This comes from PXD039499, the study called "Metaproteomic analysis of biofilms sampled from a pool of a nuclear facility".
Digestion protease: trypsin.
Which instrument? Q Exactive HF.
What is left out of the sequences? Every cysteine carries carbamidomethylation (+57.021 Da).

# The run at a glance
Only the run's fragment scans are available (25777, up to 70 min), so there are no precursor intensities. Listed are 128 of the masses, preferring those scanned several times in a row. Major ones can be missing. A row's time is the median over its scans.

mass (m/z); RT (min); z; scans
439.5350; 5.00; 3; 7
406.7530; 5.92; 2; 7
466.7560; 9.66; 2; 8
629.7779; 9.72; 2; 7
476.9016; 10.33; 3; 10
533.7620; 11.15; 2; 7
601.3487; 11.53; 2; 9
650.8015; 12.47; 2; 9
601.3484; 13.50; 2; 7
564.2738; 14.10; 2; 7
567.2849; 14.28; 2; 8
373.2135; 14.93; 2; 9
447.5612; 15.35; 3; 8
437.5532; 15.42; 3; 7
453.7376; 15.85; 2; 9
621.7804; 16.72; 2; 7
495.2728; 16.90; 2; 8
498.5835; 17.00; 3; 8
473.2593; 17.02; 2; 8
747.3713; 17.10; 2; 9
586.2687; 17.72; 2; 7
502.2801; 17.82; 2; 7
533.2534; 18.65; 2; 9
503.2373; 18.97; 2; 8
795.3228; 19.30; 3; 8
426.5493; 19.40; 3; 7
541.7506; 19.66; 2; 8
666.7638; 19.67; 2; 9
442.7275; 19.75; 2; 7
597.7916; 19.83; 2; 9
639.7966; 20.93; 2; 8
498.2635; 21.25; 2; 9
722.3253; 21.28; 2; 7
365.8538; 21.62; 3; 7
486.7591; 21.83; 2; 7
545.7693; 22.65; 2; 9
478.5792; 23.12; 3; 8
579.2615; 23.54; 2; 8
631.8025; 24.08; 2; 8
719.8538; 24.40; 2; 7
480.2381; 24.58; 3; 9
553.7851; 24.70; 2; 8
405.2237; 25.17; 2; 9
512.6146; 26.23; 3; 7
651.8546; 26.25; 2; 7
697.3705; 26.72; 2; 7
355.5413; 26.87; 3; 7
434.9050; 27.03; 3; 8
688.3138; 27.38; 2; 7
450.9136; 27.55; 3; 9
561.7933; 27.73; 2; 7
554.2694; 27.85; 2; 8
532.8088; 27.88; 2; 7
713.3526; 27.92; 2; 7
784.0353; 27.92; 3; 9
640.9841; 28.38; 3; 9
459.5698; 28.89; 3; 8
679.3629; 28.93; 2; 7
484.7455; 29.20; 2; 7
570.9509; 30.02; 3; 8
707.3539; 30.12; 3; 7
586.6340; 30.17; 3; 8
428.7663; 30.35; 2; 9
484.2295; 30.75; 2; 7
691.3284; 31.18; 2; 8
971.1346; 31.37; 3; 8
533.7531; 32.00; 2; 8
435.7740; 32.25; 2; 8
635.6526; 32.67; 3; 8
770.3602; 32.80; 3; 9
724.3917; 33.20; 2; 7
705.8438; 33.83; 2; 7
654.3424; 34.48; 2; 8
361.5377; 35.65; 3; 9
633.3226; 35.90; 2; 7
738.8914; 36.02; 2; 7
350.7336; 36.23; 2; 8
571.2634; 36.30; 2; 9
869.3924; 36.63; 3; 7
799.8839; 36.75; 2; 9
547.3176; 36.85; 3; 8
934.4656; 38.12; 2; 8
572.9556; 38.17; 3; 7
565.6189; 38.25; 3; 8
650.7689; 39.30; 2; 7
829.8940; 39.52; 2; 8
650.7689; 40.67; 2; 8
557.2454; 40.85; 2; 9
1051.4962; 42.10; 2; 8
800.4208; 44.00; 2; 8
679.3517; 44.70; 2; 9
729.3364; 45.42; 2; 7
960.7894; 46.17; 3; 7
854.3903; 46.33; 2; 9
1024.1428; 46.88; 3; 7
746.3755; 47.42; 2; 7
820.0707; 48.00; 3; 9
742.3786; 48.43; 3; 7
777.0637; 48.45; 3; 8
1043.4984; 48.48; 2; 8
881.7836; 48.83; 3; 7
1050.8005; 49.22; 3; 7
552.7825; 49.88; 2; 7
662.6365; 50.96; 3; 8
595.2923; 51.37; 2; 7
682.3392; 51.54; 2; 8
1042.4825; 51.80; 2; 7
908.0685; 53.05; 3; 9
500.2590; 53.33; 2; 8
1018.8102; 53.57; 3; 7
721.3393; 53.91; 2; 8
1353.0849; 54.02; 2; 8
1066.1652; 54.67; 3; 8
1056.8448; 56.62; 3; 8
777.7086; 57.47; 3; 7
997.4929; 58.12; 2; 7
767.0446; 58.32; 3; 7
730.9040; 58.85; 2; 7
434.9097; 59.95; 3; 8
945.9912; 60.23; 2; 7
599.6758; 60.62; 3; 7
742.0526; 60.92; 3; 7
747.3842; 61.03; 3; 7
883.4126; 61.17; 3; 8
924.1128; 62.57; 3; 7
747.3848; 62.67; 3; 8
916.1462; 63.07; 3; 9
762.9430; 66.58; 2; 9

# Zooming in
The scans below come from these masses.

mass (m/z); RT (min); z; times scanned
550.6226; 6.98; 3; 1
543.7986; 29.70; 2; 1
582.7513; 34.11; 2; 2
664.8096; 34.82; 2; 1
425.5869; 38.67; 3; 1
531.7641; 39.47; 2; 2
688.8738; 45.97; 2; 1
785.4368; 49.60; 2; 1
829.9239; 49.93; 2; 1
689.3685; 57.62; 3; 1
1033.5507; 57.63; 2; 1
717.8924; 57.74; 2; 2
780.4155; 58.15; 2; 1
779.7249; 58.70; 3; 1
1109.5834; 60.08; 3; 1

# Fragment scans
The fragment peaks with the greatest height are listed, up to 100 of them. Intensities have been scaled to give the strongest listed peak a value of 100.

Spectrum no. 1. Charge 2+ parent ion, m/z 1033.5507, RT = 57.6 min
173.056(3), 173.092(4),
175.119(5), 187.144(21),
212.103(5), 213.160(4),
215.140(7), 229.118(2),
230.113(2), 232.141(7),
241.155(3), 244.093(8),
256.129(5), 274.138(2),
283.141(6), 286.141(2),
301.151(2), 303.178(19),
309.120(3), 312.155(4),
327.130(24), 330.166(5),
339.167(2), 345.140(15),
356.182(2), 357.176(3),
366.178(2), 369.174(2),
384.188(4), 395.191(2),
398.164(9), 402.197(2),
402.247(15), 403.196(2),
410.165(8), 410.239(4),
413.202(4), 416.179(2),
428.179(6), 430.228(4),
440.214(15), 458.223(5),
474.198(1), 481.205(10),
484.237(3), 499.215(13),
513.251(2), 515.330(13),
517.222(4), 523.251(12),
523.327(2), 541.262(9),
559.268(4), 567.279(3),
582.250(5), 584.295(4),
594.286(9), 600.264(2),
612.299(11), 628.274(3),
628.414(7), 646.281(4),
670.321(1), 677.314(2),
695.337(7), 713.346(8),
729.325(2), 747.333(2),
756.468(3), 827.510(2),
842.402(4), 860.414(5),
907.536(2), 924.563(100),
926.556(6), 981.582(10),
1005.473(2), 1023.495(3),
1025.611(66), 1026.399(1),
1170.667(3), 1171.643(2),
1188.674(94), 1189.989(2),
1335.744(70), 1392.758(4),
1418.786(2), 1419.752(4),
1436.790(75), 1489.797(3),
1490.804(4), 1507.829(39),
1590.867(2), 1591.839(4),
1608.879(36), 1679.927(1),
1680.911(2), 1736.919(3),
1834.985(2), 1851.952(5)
Annotated peaks: 175.119 y1 | 232.141 y2 | 303.178 y3 | 402.247 y4 | 515.330 y5 | 628.414 y6 | 756.468 y7 | 827.510 y8 | 924.563 y9 | 1025.611 y10 | 1188.674 y11 | 1335.744 y12 | 1436.790 y13 | 1507.829 y14 | 1608.879 y15 | 1679.927 y16 | 1736.919 y17 | 1851.952 y18 | 215.140 b2 | 330.166 b3 | 458.223 b5 | 559.268 b6 | 907.536 y9-NH3 | 1170.667 y11-H2O | 1171.643 y11-NH3 | 1418.786 y13-H2O | 1419.752 y13-NH3 | 1490.804 y14-NH3 | 1590.867 y15-H2O | 1591.839 y15-NH3 | 312.155 b3-H2O | 369.174 b4-H2O | 440.214 b5-H2O | 541.262 b6-H2O | 612.299 b7-H2O | 713.346 b8-H2O | 860.414 b9-H2O | 187.144 a2 | 430.228 a5 | 173.056 internal DG | 173.092 internal AT | 212.103 internal GAT-H2O | 213.160 internal IV | 229.118 internal ID | 230.113 internal GAT | 244.093 internal DGA | 256.129 internal TAT-H2O | 274.138 internal TAT | 286.141 internal IDG | 301.151 internal GATA | 345.140 internal DGAT | 357.176 internal IDGA | 410.239 internal PAQI | 523.327 internal PAQII
Shortlist:
  TIDGATATFYTPAQIIVAGR	99%

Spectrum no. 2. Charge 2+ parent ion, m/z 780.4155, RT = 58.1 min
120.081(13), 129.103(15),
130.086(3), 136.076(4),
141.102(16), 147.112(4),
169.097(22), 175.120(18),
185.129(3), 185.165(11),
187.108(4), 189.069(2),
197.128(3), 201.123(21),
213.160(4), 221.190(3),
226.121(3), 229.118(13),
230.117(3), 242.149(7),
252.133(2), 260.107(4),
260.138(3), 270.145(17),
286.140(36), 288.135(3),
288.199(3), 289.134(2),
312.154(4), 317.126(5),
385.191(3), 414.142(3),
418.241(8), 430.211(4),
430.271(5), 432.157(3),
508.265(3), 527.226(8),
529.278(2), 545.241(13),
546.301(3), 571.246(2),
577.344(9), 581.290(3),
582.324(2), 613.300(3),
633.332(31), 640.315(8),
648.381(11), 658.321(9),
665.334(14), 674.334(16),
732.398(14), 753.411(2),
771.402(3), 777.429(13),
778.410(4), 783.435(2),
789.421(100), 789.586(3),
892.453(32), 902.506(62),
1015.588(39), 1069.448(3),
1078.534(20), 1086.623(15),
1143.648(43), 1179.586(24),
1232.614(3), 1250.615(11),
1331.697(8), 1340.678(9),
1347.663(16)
Annotated peaks: 175.120 y1 | 418.241 y4 | 546.301 y5 | 633.332 y6 | 732.398 y7 | 789.421 y8 | 902.506 y9 | 1015.588 y10 | 1086.623 y11 | 1143.648 y12 | 1331.697 y14 | 229.118 b2 | 286.140 b3 | 545.241 b6 | 658.321 b7 | 771.402 b8 | 529.278 y5-NH3 | 527.226 b6-H2O | 640.315 b7-H2O | 201.123 a2 | 169.097 internal VS-H2O | 185.129 internal AL | 187.108 internal VS | 189.069 internal GM | 242.149 internal GAL | 260.107 internal MGA | 317.126 internal GMGA
Shortlist:
  DLGMGALLGVSQGSVR	99%

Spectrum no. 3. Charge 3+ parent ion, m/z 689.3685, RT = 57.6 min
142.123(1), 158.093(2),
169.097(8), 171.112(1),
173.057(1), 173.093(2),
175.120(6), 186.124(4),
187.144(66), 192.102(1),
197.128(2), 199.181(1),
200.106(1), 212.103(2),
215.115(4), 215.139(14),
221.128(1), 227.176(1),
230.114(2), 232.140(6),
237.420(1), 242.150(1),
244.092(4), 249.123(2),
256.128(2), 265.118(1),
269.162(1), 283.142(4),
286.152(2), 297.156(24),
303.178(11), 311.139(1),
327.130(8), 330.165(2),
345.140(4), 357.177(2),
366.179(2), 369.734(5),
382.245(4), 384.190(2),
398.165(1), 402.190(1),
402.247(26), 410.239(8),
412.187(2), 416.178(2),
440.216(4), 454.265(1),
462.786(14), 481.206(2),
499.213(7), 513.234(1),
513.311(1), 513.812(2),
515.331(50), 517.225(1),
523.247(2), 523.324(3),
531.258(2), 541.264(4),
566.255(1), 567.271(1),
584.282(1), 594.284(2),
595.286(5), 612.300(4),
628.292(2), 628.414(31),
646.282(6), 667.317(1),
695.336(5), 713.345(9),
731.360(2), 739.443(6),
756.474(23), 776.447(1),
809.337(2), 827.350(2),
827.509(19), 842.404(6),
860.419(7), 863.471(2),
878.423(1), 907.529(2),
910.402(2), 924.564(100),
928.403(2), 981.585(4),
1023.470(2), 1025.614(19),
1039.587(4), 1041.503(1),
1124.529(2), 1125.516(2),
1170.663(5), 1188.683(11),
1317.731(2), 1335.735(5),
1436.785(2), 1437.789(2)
The same neutral mass as scan 1, at another charge and at about the same time. Recurring here: that scan's y6, y7, y8, y9, y10, y11, y12 and y13.
Annotated peaks: 175.120 y1 | 232.140 y2 | 303.178 y3 | 402.247 y4 | 515.331 y5 | 628.414 y6 | 756.474 y7 | 827.509 y8 | 924.564 y9 | 462.786 y9(2+) | 1025.614 y10 | 513.311 y10(2+) | 1188.683 y11 | 1335.735 y12 | 1436.785 y13 | 215.139 b2 | 330.165 b3 | 731.360 b8 | 878.423 b9 | 1041.503 b10 | 158.093 y1-NH3 | 215.115 y2-NH3 | 286.152 y3-NH3 | 739.443 y7-NH3 | 907.529 y9-NH3 | 454.265 y9-NH3(2+) | 1170.663 y11-H2O | 1317.731 y12-H2O | 197.128 b2-H2O | 440.216 b5-H2O | 541.264 b6-H2O | 612.300 b7-H2O | 713.345 b8-H2O | 860.419 b9-H2O | 1023.470 b10-H2O | 1124.529 b11-H2O | 187.144 a2 | 169.097 internal PA | 171.112 internal VA | 173.057 internal DG | 173.093 internal AT | 199.181 internal II-CO | 212.103 internal GAT-H2O | 221.128 internal TF-CO | 227.176 internal II | 230.114 internal GAT | 242.150 internal QI | 244.092 internal DGA | 249.123 internal TF | 265.118 internal YT | 297.156 internal PAQ | 311.139 internal FY | 345.140 internal DGAT | 357.177 internal IDGA | 410.239 internal PAQI | 412.187 internal TFY | 513.234 internal TFYT | 523.324 internal PAQII | 1437.789 y13 isotope
Shortlist:
  TIDGATATFYTPAQIIVAGR	99%

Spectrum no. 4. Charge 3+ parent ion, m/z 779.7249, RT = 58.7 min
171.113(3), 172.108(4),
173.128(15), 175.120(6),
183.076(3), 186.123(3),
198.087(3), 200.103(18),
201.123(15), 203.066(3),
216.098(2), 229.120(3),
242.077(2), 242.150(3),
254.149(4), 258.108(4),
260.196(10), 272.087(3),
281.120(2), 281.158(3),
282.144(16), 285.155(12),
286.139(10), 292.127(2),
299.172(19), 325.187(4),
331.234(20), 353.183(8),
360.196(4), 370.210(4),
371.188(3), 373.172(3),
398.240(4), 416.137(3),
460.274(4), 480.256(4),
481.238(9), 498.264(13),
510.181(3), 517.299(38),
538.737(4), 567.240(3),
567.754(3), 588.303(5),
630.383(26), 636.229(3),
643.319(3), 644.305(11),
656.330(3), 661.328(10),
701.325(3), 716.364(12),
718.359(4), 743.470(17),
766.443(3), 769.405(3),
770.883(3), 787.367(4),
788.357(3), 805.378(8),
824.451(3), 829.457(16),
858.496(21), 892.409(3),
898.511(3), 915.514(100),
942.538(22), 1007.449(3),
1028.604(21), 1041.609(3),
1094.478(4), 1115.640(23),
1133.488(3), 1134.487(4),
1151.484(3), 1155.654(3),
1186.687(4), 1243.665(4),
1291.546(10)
Annotated peaks: 260.196 y2 | 331.234 y3 | 460.274 y4 | 517.299 y5 | 630.383 y6 | 743.470 y7 | 858.496 y8 | 915.514 y9 | 1028.604 y10 | 1115.640 y11 | 1186.687 y12 | 1243.665 y13 | 200.103 b2 | 299.172 b3 | 370.210 b4 | 498.264 b5 | 661.328 b6 | 718.359 b7 | 805.378 b8 | 892.409 b9 | 1007.449 b10 | 1094.478 b11 | 1151.484 b12 | 183.076 b2-NH3 | 281.158 b3-H2O | 282.144 b3-NH3 | 353.183 b4-NH3 | 480.256 b5-H2O | 481.238 b5-NH3 | 643.319 b6-H2O | 644.305 b6-NH3 | 701.325 b7-NH3 | 787.367 b8-H2O | 788.357 b8-NH3 | 1133.488 b12-H2O | 1134.487 b12-NH3 | 1291.546 b14-H2O | 172.108 a2 | 171.113 internal AV | 173.128 internal SL-CO | 198.087 internal SGA-H2O | 201.123 internal SL | 203.066 internal SD | 216.098 internal SGA | 229.120 internal DI | 242.150 internal AVA | 258.108 internal GEA | 286.139 internal LGD | 373.172 internal SLGD
Shortlist:
  QAVAQYGSSDSGASLGDILGEALK	99%

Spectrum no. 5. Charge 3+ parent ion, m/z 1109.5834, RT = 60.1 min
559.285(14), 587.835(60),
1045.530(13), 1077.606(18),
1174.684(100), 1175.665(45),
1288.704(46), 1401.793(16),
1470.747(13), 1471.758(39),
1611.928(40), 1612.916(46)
Annotated peaks: 1077.606 y10 | 587.835 y11(2+) | 1288.704 y12 | 1401.793 y13 | 1611.928 y15 | 559.285 b6-H2O
Shortlist:
  GGTFTISNGGVFGSLMSTPIINPPQSAVLGLHR isolated at M+1	40%
  GGTFTISN[+0.9840]GGVFGSLMSTPIINPPQSAVLGLHR	15%
A deamidated peptide is hard to tell from a heavier isotope of the unmodified one.

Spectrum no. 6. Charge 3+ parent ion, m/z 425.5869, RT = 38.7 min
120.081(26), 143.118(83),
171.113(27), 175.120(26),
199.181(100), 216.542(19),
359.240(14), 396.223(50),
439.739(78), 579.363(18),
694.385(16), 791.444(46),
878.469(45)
Annotated peaks: 175.120 y1 | 579.363 y4 | 694.385 y5 | 791.444 y6 | 396.223 y6(2+) | 878.469 y7 | 439.739 y7(2+) | 199.181 a2 | 143.118 internal IG-CO | 171.113 internal IG
Shortlist:
  LIGISPDYIKR	99%

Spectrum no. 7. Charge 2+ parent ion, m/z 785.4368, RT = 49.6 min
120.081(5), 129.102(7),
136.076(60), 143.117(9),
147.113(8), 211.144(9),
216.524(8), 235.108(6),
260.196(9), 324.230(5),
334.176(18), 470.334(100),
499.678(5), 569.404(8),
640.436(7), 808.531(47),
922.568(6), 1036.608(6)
Annotated peaks: 147.113 y1 | 260.196 y2 | 470.334 y4 | 569.404 y5 | 640.436 y6 | 808.531 y8 | 922.568 y9 | 1036.608 y10 | 334.176 b3 | 129.102 y1-H2O | 143.117 a2 | 211.144 internal PL | 235.108 internal YA | 324.230 internal PLL | 136.076 immonium Y
Shortlist:
  GLYAENNPAAVPLLK	99%

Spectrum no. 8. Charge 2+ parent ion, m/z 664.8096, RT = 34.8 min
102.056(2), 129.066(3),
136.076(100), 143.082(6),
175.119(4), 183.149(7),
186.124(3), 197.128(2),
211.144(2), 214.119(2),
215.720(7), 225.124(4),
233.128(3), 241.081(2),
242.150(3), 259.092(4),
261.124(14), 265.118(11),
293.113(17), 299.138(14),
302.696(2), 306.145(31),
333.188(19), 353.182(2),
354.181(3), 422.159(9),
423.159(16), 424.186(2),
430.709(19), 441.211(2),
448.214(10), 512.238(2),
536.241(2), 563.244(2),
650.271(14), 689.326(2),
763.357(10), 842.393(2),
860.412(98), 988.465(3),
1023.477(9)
Annotated peaks: 175.119 y1 | 333.188 y3 | 448.214 y4 | 563.244 y5 | 650.271 y6 | 763.357 y7 | 860.412 y8 | 430.709 y8(2+) | 1023.477 y9 | 512.238 y9(2+) | 143.082 b2 | 306.145 b3 | 842.393 y8-H2O | 183.149 internal PL-CO | 211.144 internal PL | 233.128 internal YP-CO | 261.124 internal YP | 424.186 internal YYP | 136.076 immonium Y
Shortlist:
  AAYYPLSDDGTR	99%

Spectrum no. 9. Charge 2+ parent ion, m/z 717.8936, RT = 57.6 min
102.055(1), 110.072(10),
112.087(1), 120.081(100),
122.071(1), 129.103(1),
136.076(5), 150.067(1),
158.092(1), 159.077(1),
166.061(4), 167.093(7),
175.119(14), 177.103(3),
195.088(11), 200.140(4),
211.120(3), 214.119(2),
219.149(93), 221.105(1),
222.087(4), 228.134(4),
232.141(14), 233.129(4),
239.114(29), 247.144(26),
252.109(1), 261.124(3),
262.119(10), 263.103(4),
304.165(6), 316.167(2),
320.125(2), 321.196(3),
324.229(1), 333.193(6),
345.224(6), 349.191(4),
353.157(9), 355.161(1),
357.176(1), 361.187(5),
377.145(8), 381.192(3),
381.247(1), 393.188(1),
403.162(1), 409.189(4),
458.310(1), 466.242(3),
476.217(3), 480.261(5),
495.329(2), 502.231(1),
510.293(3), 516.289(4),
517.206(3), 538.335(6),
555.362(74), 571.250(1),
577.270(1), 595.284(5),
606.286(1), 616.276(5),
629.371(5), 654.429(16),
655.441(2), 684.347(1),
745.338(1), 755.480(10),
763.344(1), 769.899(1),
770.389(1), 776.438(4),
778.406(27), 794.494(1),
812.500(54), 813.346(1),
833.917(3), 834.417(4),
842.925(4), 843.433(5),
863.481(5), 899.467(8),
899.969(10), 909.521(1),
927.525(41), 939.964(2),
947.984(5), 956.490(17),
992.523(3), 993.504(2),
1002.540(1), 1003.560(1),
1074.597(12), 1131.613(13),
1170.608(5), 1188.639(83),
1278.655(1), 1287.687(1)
Annotated peaks: 175.119 y1 | 232.141 y2 | 345.224 y3 | 458.310 y4 | 555.362 y5 | 654.429 y6 | 755.480 y7 | 812.500 y8 | 927.525 y9 | 1074.597 y10 | 1131.613 y11 | 1188.639 y12 | 247.144 b2 | 304.165 b3 | 361.187 b4 | 158.092 y1-NH3 | 538.335 y5-NH3 | 794.494 y8-H2O | 909.521 y9-H2O | 763.344 b8-H2O | 219.149 a2 | 333.193 a4 | 159.077 internal GT | 214.119 internal VGG | 262.119 internal GGF | 263.103 internal FD | 320.125 internal GFD | 324.229 internal PLL | 377.145 internal GGFD | 381.247 internal PLLG | 112.087 immonium R-NH3 | 120.081 immonium F
Shortlist:
  FVGGFDGTVPLLGR	99%

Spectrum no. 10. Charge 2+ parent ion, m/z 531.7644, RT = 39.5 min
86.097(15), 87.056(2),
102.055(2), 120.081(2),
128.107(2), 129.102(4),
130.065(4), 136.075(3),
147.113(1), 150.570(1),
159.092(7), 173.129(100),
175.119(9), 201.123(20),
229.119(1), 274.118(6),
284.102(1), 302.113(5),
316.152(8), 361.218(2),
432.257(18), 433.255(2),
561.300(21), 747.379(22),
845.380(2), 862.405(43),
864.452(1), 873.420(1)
Annotated peaks: 175.119 y1 | 361.218 y3 | 432.257 y4 | 561.300 y5 | 747.379 y6 | 862.405 y7 | 201.123 b2 | 316.152 b3 | 845.380 y7-NH3 | 173.129 a2 | 229.119 internal ID | 274.118 internal DW-CO | 302.113 internal DW | 86.097 immonium L/I | 102.055 immonium E | 159.092 immonium W
Shortlist:
  SIDWEASVR	99%

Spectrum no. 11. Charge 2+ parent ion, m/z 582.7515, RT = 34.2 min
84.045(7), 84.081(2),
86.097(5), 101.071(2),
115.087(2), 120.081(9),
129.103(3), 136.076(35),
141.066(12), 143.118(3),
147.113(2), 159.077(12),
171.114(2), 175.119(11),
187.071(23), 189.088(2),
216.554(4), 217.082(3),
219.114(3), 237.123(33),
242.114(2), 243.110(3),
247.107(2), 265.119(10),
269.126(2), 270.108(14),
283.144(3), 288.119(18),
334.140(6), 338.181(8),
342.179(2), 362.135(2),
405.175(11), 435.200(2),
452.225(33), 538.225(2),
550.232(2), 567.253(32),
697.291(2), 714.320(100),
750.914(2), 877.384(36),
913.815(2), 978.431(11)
Annotated peaks: 175.119 y1 | 338.181 y2 | 452.225 y3 | 567.253 y4 | 714.320 y5 | 877.384 y6 | 978.431 y7 | 187.071 b2 | 288.119 b3 | 435.200 y3-NH3 | 697.291 y5-NH3 | 538.225 y8-H2O(2+) | 270.108 b3-H2O | 159.077 a2 | 189.088 internal DT-CO | 217.082 internal DT | 237.123 internal TY-CO | 247.107 internal TY-H2O | 265.119 internal TY | 120.081 immonium F | 136.076 immonium Y
Shortlist:
  ADTYFDNYR	99%

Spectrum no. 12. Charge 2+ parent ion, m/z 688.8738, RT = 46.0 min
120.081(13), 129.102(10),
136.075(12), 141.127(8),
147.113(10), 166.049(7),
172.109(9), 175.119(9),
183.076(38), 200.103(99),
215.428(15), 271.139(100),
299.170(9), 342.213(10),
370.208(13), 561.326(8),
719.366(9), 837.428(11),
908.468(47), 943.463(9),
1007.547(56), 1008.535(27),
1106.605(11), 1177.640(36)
Annotated peaks: 147.113 y1 | 561.326 y5 | 837.428 y7 | 908.468 y8 | 1007.547 y9 | 1106.605 y10 | 1177.640 y11 | 200.103 b2 | 271.139 b3 | 370.208 b4 | 129.102 y1-H2O | 183.076 b2-NH3 | 172.109 a2 | 342.213 a4 | 299.170 internal QAV | 120.081 immonium F
Shortlist:
  AQAVVAFETEIAK	99%

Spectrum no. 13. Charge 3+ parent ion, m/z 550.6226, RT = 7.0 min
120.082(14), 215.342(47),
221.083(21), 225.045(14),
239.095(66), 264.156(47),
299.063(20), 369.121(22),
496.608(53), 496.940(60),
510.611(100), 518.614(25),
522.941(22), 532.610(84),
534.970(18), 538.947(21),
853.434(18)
Annotated peaks: no assignments
Shortlist: none found

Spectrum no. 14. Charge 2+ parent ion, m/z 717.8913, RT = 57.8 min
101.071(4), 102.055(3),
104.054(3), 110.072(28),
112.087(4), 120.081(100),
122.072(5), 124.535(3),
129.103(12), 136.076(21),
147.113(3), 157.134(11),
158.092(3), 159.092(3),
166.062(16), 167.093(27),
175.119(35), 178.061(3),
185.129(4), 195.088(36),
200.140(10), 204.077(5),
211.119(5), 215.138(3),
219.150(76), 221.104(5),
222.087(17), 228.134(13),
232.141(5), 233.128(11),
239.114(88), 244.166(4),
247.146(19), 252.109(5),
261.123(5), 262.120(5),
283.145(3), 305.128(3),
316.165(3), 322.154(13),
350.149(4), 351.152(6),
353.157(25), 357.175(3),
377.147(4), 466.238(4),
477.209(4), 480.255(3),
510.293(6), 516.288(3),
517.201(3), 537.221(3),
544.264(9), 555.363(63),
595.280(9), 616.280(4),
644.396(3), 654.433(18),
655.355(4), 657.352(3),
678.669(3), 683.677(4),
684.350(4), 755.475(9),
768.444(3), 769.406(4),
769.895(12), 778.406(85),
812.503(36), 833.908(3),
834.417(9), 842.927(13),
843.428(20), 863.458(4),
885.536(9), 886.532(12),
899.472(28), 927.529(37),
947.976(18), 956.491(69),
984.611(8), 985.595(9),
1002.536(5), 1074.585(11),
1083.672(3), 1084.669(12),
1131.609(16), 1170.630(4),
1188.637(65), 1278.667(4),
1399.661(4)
Same precursor as scan 9 and at about the same time. Recurring here: that scan's y5, y6, y7, y8, y9, y10, y11 and y12.
Annotated peaks: 175.119 y1 | 232.141 y2 | 555.363 y5 | 654.433 y6 | 755.475 y7 | 812.503 y8 | 927.529 y9 | 1074.585 y10 | 1131.609 y11 | 1188.637 y12 | 247.146 b2 | 158.092 y1-NH3 | 1170.630 y12-H2O | 219.150 a2 | 262.120 internal GGF | 377.147 internal GGFD | 112.087 immonium R-NH3 | 120.081 immonium F
Shortlist:
  FVGGFDGTVPLLGR	99%

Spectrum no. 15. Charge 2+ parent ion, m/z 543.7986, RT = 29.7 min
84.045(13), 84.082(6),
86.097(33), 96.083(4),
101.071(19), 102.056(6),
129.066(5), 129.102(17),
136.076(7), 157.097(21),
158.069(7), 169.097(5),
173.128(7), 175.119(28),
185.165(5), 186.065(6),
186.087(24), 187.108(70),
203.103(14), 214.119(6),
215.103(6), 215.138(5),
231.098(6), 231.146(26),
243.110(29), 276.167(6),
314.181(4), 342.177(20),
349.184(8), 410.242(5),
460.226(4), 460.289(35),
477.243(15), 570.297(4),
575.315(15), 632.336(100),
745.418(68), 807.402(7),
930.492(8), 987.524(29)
Annotated peaks: 175.119 y1 | 276.167 y2 | 460.289 y4 | 575.315 y5 | 632.336 y6 | 745.418 y7 | 930.492 y9 | 987.524 y10 | 157.097 b2 | 214.119 b3 | 342.177 b4 | 129.102 a2 | 314.181 a4 | 186.087 internal GQ | 215.138 internal IT | 243.110 internal GGQ | 84.045 immonium Q-NH3 | 86.097 immonium L/I | 101.071 immonium Q
Shortlist:
  VGGQLGDAITR	99%

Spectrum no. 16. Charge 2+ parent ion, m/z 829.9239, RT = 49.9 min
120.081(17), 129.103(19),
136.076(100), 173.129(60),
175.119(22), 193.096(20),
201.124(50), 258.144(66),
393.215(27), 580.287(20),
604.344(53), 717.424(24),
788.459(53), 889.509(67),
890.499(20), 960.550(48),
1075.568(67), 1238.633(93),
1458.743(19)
Annotated peaks: 175.119 y1 | 604.344 y5 | 717.424 y6 | 788.459 y7 | 889.509 y8 | 960.550 y9 | 1075.568 y10 | 1238.633 y11 | 1458.743 y13 | 201.124 b2 | 258.144 b3 | 173.129 a2 | 136.076 immonium Y
Shortlist:
  SLGYYDATAISTLQR	99%

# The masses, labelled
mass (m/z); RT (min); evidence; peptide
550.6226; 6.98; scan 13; unknown
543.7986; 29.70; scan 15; VGGQLGDAITR
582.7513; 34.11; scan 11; ADTYFDNYR
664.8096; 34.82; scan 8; AAYYPLSDDGTR
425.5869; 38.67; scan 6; LIGISPDYIKR
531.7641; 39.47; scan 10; SIDWEASVR
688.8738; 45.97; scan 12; AQAVVAFETEIAK
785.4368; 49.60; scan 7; GLYAENNPAAVPLLK
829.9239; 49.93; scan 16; SLGYYDATAISTLQR
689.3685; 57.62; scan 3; TIDGATATFYTPAQIIVAGR
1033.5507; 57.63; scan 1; TIDGATATFYTPAQIIVAGR
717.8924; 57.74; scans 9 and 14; FVGGFDGTVPLLGR
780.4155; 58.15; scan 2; DLGMGALLGVSQGSVR
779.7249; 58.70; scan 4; QAVAQYGSSDSGASLGDILGEALK
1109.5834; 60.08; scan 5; GGTFTISNGGVFGSLMSTPIINPPQSAVLGLHR isolated at M+1 (only a guess)